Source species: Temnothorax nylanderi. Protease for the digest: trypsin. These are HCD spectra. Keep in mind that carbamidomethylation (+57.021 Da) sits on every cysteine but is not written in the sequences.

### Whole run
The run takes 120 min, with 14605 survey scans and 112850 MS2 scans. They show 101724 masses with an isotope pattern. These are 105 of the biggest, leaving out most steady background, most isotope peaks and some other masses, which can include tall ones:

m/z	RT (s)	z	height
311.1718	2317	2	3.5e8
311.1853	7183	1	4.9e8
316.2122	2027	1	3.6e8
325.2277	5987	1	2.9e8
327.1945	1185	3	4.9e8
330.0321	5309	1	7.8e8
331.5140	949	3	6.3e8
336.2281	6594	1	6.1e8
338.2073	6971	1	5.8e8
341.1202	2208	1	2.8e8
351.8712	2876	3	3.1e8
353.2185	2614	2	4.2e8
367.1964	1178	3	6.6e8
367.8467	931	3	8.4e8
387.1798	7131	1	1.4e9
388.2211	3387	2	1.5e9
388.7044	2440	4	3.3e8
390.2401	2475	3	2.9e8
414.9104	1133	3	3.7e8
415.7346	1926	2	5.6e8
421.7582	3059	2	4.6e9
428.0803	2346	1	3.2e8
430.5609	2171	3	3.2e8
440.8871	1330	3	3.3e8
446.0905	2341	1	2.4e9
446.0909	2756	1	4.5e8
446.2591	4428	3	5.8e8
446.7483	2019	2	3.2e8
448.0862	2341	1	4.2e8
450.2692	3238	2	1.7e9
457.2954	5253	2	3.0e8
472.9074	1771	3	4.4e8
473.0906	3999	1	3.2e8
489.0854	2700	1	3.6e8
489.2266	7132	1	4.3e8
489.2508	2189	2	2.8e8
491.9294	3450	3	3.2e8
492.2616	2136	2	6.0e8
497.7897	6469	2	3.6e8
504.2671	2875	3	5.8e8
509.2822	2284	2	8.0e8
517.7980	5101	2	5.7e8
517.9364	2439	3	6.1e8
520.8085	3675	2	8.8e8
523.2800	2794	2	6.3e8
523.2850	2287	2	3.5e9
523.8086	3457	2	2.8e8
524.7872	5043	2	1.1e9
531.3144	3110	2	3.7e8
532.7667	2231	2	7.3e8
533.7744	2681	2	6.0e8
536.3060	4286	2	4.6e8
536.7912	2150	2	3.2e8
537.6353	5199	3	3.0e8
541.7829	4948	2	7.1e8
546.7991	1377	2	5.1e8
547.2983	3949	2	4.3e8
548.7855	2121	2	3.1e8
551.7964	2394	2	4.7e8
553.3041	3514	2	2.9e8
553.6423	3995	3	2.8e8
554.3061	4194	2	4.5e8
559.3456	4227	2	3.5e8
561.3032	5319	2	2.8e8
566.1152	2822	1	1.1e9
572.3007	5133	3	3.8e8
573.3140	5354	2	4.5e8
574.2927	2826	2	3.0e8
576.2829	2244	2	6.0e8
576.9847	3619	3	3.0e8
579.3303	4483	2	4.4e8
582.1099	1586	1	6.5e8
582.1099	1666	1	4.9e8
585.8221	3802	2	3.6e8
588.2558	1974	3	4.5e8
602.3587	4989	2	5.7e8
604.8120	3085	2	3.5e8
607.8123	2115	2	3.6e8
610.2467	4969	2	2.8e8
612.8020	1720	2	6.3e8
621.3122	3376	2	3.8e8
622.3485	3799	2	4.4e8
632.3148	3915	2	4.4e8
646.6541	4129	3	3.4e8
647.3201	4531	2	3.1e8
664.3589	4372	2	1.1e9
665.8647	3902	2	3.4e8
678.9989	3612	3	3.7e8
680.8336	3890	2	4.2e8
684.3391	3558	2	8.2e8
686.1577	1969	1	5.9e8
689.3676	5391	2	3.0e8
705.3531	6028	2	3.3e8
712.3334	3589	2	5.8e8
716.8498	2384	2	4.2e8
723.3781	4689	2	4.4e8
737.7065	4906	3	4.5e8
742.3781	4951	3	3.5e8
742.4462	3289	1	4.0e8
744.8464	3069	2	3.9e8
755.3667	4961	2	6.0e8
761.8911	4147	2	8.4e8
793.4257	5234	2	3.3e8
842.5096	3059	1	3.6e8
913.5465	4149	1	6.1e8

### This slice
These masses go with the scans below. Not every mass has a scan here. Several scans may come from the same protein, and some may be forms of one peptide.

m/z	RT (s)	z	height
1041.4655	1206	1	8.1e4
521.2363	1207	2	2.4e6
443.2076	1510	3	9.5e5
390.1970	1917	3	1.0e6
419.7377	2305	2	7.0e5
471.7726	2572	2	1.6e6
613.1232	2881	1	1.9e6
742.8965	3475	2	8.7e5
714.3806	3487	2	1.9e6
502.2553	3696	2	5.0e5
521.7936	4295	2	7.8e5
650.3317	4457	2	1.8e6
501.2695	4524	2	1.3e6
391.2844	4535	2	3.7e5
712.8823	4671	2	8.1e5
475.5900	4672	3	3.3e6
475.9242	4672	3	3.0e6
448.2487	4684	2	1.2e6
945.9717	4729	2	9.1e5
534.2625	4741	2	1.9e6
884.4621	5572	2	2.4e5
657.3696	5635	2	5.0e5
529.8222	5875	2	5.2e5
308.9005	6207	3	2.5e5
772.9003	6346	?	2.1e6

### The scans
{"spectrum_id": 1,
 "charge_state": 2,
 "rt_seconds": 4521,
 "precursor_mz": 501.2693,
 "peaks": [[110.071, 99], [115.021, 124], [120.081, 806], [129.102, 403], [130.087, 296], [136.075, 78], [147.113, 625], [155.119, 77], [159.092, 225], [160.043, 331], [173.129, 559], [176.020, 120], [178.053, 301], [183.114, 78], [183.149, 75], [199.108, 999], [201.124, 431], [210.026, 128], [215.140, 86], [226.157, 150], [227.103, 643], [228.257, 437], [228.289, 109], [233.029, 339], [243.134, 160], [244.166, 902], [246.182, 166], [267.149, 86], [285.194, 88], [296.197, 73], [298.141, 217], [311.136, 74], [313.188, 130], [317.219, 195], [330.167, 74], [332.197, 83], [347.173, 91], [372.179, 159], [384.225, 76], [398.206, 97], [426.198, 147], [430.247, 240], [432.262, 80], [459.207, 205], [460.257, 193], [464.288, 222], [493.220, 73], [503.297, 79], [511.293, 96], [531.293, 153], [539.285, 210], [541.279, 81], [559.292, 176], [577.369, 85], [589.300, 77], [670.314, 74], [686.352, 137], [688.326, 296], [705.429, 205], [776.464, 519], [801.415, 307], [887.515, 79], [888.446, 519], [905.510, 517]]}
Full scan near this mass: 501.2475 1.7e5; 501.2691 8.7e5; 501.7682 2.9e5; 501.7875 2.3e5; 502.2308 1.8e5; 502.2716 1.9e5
Best candidate: LSLEEWPK
Match confidence: 0.99
From: glutathione transferase (LOC112454032, A0A6J1PMR9, Temnothorax curvispinosus)
Peak labels: y1 = 147.113; y2 = 244.166; y3 = 430.247; y4 = 559.292; y5 = 688.326; y6 = 801.415; y7 = 888.446; b2 = 201.124; y1-H2O = 129.102; y1-NH3 = 130.087; y2-H2O = 226.157; y4-H2O = 541.279; y5-H2O = 670.314; b2-H2O = 183.114; b3-H2O = 296.197; a2 = 173.129; int(SLE) = 330.167; int(LEE) = 372.179; int(SLEE) = 459.207; Imm-W = 159.092

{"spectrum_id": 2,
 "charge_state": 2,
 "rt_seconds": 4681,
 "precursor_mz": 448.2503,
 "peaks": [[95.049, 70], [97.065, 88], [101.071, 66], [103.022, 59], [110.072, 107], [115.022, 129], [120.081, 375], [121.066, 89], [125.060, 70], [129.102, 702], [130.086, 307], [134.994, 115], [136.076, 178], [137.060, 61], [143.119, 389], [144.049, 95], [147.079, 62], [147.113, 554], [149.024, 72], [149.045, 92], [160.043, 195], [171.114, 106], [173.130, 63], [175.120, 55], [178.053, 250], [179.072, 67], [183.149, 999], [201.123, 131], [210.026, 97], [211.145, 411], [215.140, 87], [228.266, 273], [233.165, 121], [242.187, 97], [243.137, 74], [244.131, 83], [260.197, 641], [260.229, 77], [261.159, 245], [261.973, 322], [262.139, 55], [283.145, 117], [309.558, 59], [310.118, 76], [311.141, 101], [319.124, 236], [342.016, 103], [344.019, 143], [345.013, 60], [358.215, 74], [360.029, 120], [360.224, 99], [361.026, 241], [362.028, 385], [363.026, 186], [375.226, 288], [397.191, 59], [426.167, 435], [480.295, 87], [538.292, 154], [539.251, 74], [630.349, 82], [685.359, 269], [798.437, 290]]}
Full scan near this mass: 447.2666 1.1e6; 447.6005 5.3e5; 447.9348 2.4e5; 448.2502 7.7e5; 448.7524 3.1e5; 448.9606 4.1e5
Best candidate: LPFYLDK
Match confidence: 0.95
From: glutathione transferase (LOC112454032, A0A6J1PMR9, Temnothorax curvispinosus)
Peak labels: y1 = 147.113; y2 = 262.139; y3 = 375.226; y4 = 538.292; y5 = 685.359; b2 = 211.145; b3 = 358.215; y1-H2O = 129.102; y1-NH3 = 130.086; y2-H2O = 244.131; a2 = 183.149; int(FYLD) = 539.251; Imm-F = 120.081; Imm-Y = 136.076

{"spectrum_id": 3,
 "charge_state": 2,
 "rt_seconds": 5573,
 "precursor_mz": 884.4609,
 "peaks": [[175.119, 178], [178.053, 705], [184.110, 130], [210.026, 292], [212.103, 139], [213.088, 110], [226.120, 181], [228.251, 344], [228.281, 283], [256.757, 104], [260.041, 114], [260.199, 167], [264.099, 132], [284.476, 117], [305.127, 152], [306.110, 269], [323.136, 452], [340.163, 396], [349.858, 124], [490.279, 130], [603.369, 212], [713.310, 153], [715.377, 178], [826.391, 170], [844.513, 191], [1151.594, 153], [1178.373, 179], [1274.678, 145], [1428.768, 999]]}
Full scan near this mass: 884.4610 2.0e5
Best candidate: NPQPGDDTVQILTELK
Match confidence: 0.90
From: Alpha-methylacyl-CoA racemase (LOC112455313, A0A6J1PST1, Temnothorax curvispinosus)
Peak labels: y2 = 260.199; y4 = 490.279; y5 = 603.369; y7 = 844.513; y11 = 1274.678; y13 = 1428.768; b2 = 212.103; b3 = 340.163; b3-NH3 = 323.136; a2 = 184.110; int(PQ) = 226.120

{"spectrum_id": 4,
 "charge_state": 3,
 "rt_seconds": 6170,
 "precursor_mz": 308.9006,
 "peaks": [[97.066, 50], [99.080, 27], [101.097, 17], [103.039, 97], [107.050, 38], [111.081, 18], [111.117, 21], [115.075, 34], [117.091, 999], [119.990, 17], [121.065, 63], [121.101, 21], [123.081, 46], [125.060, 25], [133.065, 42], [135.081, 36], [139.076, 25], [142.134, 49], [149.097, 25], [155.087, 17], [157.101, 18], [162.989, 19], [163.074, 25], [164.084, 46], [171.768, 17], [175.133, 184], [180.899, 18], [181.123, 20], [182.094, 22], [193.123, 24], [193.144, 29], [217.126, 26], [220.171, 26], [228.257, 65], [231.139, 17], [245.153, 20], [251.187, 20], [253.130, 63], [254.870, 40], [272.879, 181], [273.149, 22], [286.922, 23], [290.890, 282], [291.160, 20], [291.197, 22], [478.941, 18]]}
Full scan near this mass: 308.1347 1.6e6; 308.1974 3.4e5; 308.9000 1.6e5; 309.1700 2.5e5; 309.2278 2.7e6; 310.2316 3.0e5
Best candidate: unidentified

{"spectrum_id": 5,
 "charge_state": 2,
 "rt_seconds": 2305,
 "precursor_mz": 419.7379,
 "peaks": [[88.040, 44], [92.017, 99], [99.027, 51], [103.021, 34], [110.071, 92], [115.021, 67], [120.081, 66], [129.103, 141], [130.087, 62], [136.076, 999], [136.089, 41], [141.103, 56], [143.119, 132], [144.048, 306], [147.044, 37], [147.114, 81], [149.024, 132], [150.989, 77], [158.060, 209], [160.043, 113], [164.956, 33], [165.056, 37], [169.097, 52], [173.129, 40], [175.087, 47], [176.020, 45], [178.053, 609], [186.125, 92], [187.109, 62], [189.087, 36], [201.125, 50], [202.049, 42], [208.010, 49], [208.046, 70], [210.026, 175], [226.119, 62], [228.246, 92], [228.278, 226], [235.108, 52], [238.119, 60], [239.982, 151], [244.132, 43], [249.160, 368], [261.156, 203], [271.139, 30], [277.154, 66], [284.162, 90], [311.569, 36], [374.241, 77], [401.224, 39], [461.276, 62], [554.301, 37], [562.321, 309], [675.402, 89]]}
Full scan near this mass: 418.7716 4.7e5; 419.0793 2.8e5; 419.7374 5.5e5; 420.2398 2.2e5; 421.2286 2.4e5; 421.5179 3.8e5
Best candidate: YLTSLNK
Match confidence: 0.99
From: Protein artichoke-like (LOC112451729, A0A6J1PD81, Temnothorax curvispinosus)
Peak labels: y1 = 147.114; y2 = 261.156; y3 = 374.241; y4 = 461.276; y5 = 562.321; y6 = 675.402; b2 = 277.154; y1-H2O = 129.103; y1-NH3 = 130.087; y2-NH3 = 244.132; a2 = 249.160; Imm-Y = 136.076

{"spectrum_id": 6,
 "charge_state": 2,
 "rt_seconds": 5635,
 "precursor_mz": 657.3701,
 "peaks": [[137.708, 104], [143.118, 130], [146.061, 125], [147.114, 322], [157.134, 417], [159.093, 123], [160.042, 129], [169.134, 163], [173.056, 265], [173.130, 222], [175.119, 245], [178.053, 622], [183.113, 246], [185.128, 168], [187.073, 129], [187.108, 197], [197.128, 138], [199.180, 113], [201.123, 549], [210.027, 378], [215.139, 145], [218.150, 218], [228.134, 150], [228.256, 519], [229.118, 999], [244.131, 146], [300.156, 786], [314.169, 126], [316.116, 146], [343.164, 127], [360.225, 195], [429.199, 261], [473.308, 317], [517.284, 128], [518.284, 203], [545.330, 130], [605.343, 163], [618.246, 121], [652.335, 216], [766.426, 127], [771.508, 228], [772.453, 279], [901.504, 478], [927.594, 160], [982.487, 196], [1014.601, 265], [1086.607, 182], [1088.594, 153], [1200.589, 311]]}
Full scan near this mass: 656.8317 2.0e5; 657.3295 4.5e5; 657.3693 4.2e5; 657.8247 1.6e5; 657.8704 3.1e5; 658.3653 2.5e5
Best candidate: IDALEADIIAAAK
Match confidence: 0.98
From: ATP-binding cassette sub-family B member 6 (LOC112457154, A0A6J1Q104, Temnothorax curvispinosus)
Peak labels: y1 = 147.114; y2 = 218.150; y4 = 360.225; y5 = 473.308; y8 = 772.453; y9 = 901.504; y10 = 1014.601; b2 = 229.118; b3 = 300.156; a2 = 201.123; int(ALE) = 314.169; int(EAD) = 316.116; int(DALE) = 429.199

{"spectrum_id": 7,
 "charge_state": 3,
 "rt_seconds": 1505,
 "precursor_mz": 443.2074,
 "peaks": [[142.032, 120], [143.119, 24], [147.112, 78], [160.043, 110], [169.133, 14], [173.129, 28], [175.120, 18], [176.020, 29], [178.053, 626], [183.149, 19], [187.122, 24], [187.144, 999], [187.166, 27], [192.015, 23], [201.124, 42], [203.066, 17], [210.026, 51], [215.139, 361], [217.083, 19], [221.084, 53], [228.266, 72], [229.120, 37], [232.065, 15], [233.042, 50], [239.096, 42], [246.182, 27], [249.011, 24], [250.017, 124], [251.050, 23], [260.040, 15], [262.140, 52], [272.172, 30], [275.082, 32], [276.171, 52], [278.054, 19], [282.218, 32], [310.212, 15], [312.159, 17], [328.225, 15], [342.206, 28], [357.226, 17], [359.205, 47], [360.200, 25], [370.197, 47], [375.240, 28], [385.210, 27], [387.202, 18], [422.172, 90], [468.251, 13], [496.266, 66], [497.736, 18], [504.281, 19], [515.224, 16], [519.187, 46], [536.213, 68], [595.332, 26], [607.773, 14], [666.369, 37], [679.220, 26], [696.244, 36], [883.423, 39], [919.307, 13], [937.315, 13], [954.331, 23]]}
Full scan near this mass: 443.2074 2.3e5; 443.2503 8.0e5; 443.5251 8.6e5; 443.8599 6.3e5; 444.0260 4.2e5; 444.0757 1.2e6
Best candidate: LSDEGCAVHSPR
Match confidence: 0.90
From: Acylamino-acid-releasing enzyme (LOC112456138, A0A6J1PZT6, Temnothorax curvispinosus)
Peak labels: y1 = 175.120; y2 = 272.172; y3 = 359.205; y4 = 496.266; y5 = 595.332; y6 = 666.369; y8 = 883.423; y11(2+) = 607.773; b2 = 201.124; y9-H2O(2+) = 497.736; a2 = 173.129

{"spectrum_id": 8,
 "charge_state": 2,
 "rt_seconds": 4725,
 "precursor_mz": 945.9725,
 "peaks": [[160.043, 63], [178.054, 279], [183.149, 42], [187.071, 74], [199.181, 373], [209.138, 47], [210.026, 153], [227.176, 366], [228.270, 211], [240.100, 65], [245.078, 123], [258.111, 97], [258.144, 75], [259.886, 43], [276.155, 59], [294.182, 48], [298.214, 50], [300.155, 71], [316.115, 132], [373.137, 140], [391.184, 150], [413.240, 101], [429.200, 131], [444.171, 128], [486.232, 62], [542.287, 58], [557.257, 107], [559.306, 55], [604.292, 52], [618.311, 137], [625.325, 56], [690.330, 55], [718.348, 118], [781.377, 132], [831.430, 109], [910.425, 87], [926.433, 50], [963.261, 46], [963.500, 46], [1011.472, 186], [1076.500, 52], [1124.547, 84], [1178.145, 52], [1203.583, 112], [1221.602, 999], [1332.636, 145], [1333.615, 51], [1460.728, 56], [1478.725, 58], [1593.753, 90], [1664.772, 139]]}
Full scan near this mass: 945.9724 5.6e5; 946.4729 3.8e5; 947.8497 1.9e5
Best candidate: ILADEQPLTEYNIDEK
Match confidence: 0.99
From: UV excision repair protein RAD23 (LOC112455245, A0A6J1PU28, Temnothorax curvispinosus)
Peak labels: y2 = 276.155; y3 = 391.184; y5 = 618.311; y6 = 781.377; y7 = 910.425; y8 = 1011.472; y9 = 1124.547; y10 = 1221.602; y12 = 1478.725; y13 = 1593.753; y14 = 1664.772; b2 = 227.176; b3 = 298.214; b4 = 413.240; b5 = 542.287; y2-H2O = 258.144; y10-H2O = 1203.583; y11-NH3 = 1332.636; b9-H2O = 963.500; a2 = 199.181; int(AD) = 187.071; int(EQ-H2O) = 240.100; int(DE) = 245.078; int(EQ) = 258.111; int(LAD) = 300.155; int(ADE) = 316.115; int(DEQ) = 373.137; int(LADE) = 429.200; int(ADEQ) = 444.171; int(PLTEYN) = 718.348

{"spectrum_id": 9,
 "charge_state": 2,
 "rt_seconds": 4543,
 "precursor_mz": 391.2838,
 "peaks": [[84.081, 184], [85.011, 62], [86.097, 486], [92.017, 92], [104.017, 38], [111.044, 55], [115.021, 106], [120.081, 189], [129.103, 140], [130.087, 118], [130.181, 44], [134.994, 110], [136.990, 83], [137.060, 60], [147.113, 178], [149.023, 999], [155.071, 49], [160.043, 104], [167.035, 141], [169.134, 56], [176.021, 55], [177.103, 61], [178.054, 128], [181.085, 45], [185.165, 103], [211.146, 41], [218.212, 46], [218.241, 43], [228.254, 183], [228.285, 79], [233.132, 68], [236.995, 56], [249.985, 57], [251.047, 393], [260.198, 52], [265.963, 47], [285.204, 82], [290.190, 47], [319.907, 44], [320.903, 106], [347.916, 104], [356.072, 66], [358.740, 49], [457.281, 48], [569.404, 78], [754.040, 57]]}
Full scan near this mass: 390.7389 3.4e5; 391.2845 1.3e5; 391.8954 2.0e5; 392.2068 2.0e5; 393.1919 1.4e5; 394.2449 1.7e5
Best candidate: unassigned

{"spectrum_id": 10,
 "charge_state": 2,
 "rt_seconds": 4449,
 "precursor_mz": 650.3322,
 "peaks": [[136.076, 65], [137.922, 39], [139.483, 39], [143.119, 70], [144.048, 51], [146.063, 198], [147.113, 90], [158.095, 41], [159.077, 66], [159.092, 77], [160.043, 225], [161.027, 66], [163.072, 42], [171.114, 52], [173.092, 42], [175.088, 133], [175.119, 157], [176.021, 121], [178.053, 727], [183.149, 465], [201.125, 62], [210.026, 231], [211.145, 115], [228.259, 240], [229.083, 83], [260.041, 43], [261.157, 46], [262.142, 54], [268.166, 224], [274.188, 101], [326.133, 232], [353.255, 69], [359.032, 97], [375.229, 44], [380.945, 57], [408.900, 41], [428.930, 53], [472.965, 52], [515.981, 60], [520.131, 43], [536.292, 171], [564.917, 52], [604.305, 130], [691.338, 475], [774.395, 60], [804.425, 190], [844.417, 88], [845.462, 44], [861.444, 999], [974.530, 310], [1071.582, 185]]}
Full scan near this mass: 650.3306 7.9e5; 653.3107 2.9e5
Best candidate: (ac)-GEPLGLSNSEVR
Match confidence: 0.99
From: Lactoylglutathione lyase (LOC112467465, A0A6J1RC95, Temnothorax curvispinosus)
Peak labels: y1 = 175.119; y2 = 274.188; y5 = 604.305; y6 = 691.338; y7 = 804.425; y8 = 861.444; y9 = 974.530; y10 = 1071.582; y10(2+) = 536.292; b2 = 229.083; b3 = 326.133; y1-NH3 = 158.095; y8-NH3 = 844.417; int(LG-CO) = 143.119; int(LG) = 171.114; int(PL-CO) = 183.149; int(LS) = 201.125; int(PL) = 211.145; int(PLG) = 268.166

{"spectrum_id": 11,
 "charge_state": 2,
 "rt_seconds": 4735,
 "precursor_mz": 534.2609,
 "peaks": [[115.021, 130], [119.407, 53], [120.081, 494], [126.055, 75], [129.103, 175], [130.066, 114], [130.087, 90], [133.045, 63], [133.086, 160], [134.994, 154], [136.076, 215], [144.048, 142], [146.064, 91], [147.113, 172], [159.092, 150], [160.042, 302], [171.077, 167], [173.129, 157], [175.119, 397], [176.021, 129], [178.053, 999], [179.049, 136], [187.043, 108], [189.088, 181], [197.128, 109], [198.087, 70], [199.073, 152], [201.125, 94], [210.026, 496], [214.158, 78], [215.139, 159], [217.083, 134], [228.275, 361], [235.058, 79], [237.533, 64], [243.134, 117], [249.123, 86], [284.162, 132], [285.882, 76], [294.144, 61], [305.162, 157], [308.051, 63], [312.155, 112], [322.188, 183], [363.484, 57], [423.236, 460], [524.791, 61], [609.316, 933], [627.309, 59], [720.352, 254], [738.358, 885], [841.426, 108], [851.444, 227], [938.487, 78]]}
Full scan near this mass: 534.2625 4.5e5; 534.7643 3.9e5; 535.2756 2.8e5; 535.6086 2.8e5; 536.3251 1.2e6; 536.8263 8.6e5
Best candidate: ESIEWTFR
Match confidence: 0.99
From: Lactoylglutathione lyase (LOC112467465, A0A6J1RC95, Temnothorax curvispinosus)
Peak labels: y1 = 175.119; y2 = 322.188; y3 = 423.236; y4 = 609.316; y4(2+) = 305.162; y5 = 738.358; y6 = 851.444; b2 = 217.083; y5-H2O = 720.352; b2-H2O = 199.073; b3-H2O = 312.155; a2 = 189.088; int(SI-CO) = 173.129; int(SI) = 201.125; int(IE-CO) = 215.139; int(IE) = 243.134; int(TF) = 249.123; Imm-F = 120.081; Imm-W = 159.092

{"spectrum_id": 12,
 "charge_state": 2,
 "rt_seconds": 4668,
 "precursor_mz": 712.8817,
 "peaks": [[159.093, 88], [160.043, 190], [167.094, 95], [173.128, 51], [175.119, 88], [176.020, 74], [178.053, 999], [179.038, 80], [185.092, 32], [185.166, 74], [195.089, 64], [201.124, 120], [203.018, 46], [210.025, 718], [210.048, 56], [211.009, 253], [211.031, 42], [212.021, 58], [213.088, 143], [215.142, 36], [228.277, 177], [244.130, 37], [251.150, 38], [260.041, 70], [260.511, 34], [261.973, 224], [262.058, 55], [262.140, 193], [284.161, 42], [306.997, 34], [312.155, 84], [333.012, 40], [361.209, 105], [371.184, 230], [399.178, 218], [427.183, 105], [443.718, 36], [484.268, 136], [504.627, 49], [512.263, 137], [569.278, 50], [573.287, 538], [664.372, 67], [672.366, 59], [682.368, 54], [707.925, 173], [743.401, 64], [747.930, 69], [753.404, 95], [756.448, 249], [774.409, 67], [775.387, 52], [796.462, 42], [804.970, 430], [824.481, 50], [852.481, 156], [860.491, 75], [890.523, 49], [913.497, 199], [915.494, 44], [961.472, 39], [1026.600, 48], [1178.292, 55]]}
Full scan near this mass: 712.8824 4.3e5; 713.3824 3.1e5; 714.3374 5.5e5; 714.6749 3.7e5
Best candidate: GFGHIGIAVPDVDK
Match confidence: 0.99
From: Lactoylglutathione lyase (LOC112467465, A0A6J1RC95, Temnothorax curvispinosus)
Peak labels: y2 = 262.140; y3 = 361.209; y5 = 573.287; y6 = 672.366; y7 = 743.401; y9 = 913.497; y10 = 1026.600; b4 = 399.178; b5 = 512.263; b6 = 569.278; b7 = 682.368; b8 = 753.404; b9 = 852.481; y2-H2O = 244.130; a4 = 371.184; a5 = 484.268; a9 = 824.481; int(VPD) = 312.155; int(PDVD) = 427.183

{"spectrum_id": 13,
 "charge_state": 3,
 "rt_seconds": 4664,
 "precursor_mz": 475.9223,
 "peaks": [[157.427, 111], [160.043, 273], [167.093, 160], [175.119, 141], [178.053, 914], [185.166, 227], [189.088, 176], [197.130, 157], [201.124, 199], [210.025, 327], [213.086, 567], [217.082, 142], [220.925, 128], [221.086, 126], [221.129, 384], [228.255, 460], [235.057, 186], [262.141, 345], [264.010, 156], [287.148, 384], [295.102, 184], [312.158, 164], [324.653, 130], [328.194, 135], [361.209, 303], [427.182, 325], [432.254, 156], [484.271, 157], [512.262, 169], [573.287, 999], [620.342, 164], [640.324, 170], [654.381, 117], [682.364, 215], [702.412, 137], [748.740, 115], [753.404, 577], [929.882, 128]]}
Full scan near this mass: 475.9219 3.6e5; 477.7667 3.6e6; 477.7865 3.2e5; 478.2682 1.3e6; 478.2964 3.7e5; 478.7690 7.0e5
Best candidate: GFGHIGIAVPDVDK isolated at M+1
Match confidence: 0.85
Next best: none of these (0.15)
From: Lactoylglutathione lyase (LOC112467465, A0A6J1RC95, Temnothorax curvispinosus)
Peak labels: y2 = 262.141; y3 = 361.209; y5 = 573.287; y5(2+) = 287.148; b5 = 512.262; b7 = 682.364; b8 = 753.404; a5 = 484.271; int(VPD) = 312.158; int(PDVD) = 427.182

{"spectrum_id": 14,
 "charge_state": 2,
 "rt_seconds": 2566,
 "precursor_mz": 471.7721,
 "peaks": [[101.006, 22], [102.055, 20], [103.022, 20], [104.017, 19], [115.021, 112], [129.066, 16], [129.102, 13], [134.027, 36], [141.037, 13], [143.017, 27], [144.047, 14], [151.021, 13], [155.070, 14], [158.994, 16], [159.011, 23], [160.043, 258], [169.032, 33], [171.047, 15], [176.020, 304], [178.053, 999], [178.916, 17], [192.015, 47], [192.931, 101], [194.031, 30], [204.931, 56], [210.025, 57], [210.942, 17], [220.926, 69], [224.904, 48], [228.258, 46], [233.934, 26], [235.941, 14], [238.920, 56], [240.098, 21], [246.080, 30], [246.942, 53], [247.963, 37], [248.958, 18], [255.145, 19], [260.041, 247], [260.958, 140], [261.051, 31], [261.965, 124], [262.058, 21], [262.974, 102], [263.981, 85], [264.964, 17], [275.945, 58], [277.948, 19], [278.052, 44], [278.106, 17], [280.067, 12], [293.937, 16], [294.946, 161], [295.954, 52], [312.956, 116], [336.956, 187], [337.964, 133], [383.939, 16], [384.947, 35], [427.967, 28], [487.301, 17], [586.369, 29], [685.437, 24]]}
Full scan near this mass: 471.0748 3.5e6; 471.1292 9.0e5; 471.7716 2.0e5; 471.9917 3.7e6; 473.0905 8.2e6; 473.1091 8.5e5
Best candidate: EQVVQALR
Match confidence: 0.90
From: UV excision repair protein RAD23 (LOC112455245, A0A6J1PU28, Temnothorax curvispinosus)
Peak labels: y4 = 487.301; y5 = 586.369; y6 = 685.437; b2-H2O = 240.098; a1 = 102.055

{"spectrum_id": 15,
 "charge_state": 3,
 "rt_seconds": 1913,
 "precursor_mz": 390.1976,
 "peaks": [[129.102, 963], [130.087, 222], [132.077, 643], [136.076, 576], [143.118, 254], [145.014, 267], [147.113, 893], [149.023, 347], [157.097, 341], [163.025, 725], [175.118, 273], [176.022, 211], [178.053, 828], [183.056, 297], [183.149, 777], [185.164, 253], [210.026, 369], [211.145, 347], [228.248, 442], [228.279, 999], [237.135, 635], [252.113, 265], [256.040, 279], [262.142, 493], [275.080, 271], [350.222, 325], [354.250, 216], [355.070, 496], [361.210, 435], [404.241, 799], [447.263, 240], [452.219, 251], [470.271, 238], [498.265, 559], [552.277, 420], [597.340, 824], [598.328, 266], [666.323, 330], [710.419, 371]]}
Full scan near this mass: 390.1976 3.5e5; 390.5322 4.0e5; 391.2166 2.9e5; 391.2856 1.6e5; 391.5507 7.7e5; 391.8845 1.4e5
Best candidate: NCSPIVHVDK
Match confidence: 0.99
From: Acylamino-acid-releasing enzyme (LOC112456138, A0A6J1PZT6, Temnothorax curvispinosus)
Peak labels: y1 = 147.113; y2 = 262.142; y3 = 361.210; y4 = 498.265; y5 = 597.340; y6 = 710.419; y7(2+) = 404.241; b2 = 275.080; y1-H2O = 129.102; y1-NH3 = 130.087; int(IVH) = 350.222

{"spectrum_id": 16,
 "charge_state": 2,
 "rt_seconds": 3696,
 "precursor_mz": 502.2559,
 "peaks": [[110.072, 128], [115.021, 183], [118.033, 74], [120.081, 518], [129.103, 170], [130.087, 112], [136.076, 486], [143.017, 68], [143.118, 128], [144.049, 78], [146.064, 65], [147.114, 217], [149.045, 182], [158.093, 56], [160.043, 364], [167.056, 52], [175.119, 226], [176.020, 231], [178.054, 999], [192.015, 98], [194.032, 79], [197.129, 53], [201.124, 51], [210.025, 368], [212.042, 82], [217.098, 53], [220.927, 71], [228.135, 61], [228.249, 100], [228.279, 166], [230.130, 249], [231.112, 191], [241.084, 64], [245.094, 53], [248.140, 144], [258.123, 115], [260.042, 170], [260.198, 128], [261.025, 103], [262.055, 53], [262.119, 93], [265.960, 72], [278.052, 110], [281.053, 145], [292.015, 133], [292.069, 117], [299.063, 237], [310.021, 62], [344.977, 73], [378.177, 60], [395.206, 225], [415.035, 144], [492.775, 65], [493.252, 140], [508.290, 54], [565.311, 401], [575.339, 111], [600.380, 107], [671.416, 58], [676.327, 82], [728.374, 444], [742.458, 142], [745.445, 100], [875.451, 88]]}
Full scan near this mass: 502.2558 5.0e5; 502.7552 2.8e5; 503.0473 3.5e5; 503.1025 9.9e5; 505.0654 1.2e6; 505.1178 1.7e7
Best candidate: QFYGIYGR
Match confidence: 0.99
From: Acylamino-acid-releasing enzyme (LOC112456138, A0A6J1PZT6, Temnothorax curvispinosus)
Peak labels: y1 = 175.119; y3 = 395.206; y4 = 508.290; y5 = 565.311; y6 = 728.374; y7 = 875.451; y1-NH3 = 158.093; y3-NH3 = 378.177; b2-H2O = 258.123; a2 = 248.140; parent-H2O(2+) = 493.252; Imm-F = 120.081; Imm-Y = 136.076

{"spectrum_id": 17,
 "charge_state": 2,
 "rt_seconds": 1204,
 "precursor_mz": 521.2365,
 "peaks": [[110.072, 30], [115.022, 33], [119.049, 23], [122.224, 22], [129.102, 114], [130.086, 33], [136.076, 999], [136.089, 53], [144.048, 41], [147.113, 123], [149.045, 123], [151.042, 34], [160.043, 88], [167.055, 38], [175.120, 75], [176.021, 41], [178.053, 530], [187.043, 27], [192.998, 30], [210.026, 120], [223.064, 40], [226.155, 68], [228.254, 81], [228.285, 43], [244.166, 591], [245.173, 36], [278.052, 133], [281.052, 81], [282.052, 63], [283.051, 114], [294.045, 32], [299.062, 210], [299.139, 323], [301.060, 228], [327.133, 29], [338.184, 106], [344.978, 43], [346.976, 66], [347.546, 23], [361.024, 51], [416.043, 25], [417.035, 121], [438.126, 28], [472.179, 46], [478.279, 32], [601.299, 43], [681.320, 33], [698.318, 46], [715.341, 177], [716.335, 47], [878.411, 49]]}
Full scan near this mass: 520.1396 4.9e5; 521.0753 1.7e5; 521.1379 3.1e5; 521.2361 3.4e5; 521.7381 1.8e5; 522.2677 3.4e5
Best candidate: YYNGNADPK
Match confidence: 0.90
From: Lactoylglutathione lyase (LOC112467465, A0A6J1RC95, Temnothorax curvispinosus)
Peak labels: y1 = 147.113; y2 = 244.166; y6 = 601.299; y7 = 715.341; y8 = 878.411; b2 = 327.133; y1-H2O = 129.102; y1-NH3 = 130.086; y2-H2O = 226.155; y7-NH3 = 698.318; a2 = 299.139; Imm-Y = 136.076

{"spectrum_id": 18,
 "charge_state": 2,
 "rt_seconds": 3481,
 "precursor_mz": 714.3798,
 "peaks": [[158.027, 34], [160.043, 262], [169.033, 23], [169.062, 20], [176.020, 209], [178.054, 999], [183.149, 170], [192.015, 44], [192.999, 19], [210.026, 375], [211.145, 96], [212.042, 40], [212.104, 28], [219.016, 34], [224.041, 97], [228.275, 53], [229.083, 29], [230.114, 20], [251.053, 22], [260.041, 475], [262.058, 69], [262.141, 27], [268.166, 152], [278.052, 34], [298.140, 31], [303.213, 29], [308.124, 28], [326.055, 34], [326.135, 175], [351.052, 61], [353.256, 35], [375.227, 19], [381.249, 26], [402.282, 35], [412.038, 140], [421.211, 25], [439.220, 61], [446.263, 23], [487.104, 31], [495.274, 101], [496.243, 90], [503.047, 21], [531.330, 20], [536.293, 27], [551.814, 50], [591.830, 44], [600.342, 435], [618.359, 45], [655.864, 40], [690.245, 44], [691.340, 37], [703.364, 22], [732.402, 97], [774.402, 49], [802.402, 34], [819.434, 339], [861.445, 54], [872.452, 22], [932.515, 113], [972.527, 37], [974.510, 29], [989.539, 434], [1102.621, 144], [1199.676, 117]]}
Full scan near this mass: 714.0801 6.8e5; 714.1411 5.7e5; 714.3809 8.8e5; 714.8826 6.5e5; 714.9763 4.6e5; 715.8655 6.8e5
Against scan 10, the neutral mass is about 128.10 Da heavier. Recurring here: that scan's b2 and b3. Shifted by that mass: that scan's y1 to 303.213 (y2 here), y2 to 402.282 (y3 here), y5 to 732.402 (y6 here), y6 to 819.434 (y7 here), y7 to 932.515 (y8 here).
Best candidate: (ac)-GEPLGLSNSEVRK
Match confidence: 0.99
From: Lactoylglutathione lyase (LOC112467465, A0A6J1RC95, Temnothorax curvispinosus)
Peak labels: y2 = 303.213; y3 = 402.282; y4 = 531.330; y5 = 618.359; y6 = 732.402; y7 = 819.434; y8 = 932.515; y9 = 989.539; y9(2+) = 495.274; y10 = 1102.621; y10(2+) = 551.814; y11 = 1199.676; y11(2+) = 600.342; b2 = 229.083; b3 = 326.135; b4 = 439.220; b5 = 496.243; y7-NH3 = 802.402; y11-NH3(2+) = 591.830; y12-H2O(2+) = 655.864; b3-H2O = 308.124; b4-H2O = 421.211; a3 = 298.140; int(PLG) = 268.166; int(PLGL) = 381.249

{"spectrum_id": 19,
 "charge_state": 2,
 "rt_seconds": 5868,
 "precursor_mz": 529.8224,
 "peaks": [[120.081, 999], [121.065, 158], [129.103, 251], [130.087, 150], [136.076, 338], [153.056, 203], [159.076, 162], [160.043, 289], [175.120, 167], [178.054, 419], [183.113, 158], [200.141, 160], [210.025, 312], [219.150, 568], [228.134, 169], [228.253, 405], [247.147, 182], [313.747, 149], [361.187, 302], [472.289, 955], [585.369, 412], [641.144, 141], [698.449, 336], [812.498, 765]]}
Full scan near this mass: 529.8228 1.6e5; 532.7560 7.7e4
Best candidate: VFNLIPSLR
Match confidence: 0.99
From: Acidic leucine-rich nuclear phosphoprotein 32 family member A (LOC112454860, A0A6J1PR85, Temnothorax curvispinosus)
Peak labels: y1 = 175.120; y4 = 472.289; y5 = 585.369; y6 = 698.449; y7 = 812.498; b2 = 247.147; b3 = 361.187; y4-NH3(2+) = 228.134; a2 = 219.150; Imm-F = 120.081

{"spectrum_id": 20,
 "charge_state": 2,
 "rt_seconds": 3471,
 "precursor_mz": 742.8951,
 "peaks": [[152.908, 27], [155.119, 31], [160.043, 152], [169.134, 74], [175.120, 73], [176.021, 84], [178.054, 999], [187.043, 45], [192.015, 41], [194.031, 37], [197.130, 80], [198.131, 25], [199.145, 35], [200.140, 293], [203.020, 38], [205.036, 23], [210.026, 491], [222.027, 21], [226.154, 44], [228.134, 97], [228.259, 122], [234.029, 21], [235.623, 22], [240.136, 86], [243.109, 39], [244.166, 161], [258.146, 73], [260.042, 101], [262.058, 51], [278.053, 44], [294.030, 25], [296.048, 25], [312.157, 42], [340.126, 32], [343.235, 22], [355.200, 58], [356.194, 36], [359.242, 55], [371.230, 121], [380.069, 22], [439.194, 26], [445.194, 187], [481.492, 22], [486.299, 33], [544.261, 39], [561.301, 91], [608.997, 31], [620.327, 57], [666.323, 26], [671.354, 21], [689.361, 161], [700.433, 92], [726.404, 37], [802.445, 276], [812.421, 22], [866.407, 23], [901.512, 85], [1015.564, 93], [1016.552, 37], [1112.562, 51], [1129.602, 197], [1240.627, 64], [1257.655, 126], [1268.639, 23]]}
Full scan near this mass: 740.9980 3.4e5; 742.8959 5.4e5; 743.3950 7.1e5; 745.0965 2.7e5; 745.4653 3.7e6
Best candidate: NIQNNVIQSDAIR
Match confidence: 0.99
From: Protein artichoke-like (LOC112451729, A0A6J1PD81, Temnothorax curvispinosus)
Peak labels: y1 = 175.120; y3 = 359.242; y5 = 561.301; y6 = 689.361; y7 = 802.445; y8 = 901.512; y9 = 1015.564; y10 = 1129.602; y11 = 1257.655; b2 = 228.134; b3 = 356.194; y6-H2O = 671.354; y11-NH3 = 1240.627; y11-H2O(2+) = 620.327; b6-NH3 = 666.323; a2 = 200.140

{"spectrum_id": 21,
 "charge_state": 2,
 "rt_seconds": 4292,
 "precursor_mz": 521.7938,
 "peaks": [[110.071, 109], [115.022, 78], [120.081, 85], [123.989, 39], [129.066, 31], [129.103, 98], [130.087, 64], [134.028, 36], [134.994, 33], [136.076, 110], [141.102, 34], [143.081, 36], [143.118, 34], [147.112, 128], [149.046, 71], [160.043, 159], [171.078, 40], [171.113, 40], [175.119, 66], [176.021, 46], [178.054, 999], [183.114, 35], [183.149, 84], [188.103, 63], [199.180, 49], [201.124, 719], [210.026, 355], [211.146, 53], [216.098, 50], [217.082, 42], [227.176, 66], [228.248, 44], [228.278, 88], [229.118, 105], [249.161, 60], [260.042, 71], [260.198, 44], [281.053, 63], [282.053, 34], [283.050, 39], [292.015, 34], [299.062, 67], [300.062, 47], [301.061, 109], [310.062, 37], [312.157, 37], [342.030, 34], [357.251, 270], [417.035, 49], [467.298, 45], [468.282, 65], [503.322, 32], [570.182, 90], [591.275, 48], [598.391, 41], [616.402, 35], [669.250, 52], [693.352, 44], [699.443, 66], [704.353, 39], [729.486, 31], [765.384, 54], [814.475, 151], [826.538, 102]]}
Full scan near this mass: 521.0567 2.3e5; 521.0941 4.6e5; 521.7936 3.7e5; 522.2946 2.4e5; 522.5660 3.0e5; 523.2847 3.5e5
Best candidate: DLDTLQPLK
Match confidence: 0.99
From: Acidic leucine-rich nuclear phosphoprotein 32 family member A (LOC112454860, A0A6J1PR85, Temnothorax curvispinosus)
Peak labels: y1 = 147.112; y2 = 260.198; y3 = 357.251; y5 = 598.391; y6 = 699.443; y7 = 814.475; b2 = 229.118; y1-H2O = 129.103; y1-NH3 = 130.087; y4-H2O = 467.298; y4-NH3 = 468.282; b7-H2O = 765.384; a2 = 201.124

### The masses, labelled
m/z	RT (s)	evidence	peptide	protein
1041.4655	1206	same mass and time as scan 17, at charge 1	YYNGNADPK	Lactoylglutathione lyase (A0A6J1RC95)
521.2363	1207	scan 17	YYNGNADPK	Lactoylglutathione lyase (A0A6J1RC95)
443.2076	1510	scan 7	LSDEGCAVHSPR	Acylamino-acid-releasing enzyme (A0A6J1PZT6)
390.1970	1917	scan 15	NCSPIVHVDK	Acylamino-acid-releasing enzyme (A0A6J1PZT6)
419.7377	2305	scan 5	YLTSLNK	Protein artichoke-like (A0A6J1PD81)
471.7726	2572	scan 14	EQVVQALR	UV excision repair protein RAD23 (A0A6J1PU28)
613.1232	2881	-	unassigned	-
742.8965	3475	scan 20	NIQNNVIQSDAIR	Protein artichoke-like (A0A6J1PD81)
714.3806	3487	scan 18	(ac)-GEPLGLSNSEVRK	Lactoylglutathione lyase (A0A6J1RC95)
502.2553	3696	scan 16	QFYGIYGR	Acylamino-acid-releasing enzyme (A0A6J1PZT6)
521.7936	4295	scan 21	DLDTLQPLK	Acidic leucine-rich nuclear phosphoprotein 32 family member A (A0A6J1PR85)
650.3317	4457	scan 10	(ac)-GEPLGLSNSEVR	Lactoylglutathione lyase (A0A6J1RC95)
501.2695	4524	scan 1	LSLEEWPK	glutathione transferase (A0A6J1PMR9)
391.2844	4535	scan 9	unassigned	-
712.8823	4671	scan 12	GFGHIGIAVPDVDK	Lactoylglutathione lyase (A0A6J1RC95)
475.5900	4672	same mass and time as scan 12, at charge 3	GFGHIGIAVPDVDK	Lactoylglutathione lyase (A0A6J1RC95)
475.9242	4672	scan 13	GFGHIGIAVPDVDK isolated at M+1	Lactoylglutathione lyase (A0A6J1RC95)
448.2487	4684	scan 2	LPFYLDK	glutathione transferase (A0A6J1PMR9)
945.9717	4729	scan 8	ILADEQPLTEYNIDEK	UV excision repair protein RAD23 (A0A6J1PU28)
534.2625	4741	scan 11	ESIEWTFR	Lactoylglutathione lyase (A0A6J1RC95)
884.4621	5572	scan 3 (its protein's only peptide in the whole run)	NPQPGDDTVQILTELK	Alpha-methylacyl-CoA racemase (A0A6J1PST1) (rests on one peptide)
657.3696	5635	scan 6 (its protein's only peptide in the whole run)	IDALEADIIAAAK	ATP-binding cassette sub-family B member 6 (A0A6J1Q104) (rests on one peptide)
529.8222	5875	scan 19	VFNLIPSLR	Acidic leucine-rich nuclear phosphoprotein 32 family member A (A0A6J1PR85)
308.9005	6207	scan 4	unassigned	-
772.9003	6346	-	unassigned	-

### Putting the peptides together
- Scans 1 and 2: 2 peptides of glutathione transferase (LOC112454032, A0A6J1PMR9, Temnothorax curvispinosus). These scans cover residues 34-41 and 125-131 of its 200 residues.
- Scans 5 and 20: 2 peptides of Protein artichoke-like (LOC112451729, A0A6J1PD81, Temnothorax curvispinosus). These scans cover residues 68-80 and 348-354 of its 454 residues.
- Scans 7, 15 and 16: 3 peptides of Acylamino-acid-releasing enzyme (LOC112456138, A0A6J1PZT6, Temnothorax curvispinosus). These scans cover residues 272-283, 339-346 and 652-661 of its 736 residues.
- Scans 8 and 14: 2 peptides of UV excision repair protein RAD23 (LOC112455245, A0A6J1PU28, Temnothorax curvispinosus). These scans cover residues 49-64 and 159-166 of its 365 residues.
- Scans 10, 11, 12, 13, 17 and 18: 5 peptides of Lactoylglutathione lyase (LOC112467465, A0A6J1RC95, Temnothorax curvispinosus). These scans cover residues 4-16, 85-92 and 113-135 of its 710 residues.
- Scans 19 and 21: 2 peptides of Acidic leucine-rich nuclear phosphoprotein 32 family member A (LOC112454860, A0A6J1PR85, Temnothorax curvispinosus). These scans cover residues 97-105 and 130-138 of its 251 residues.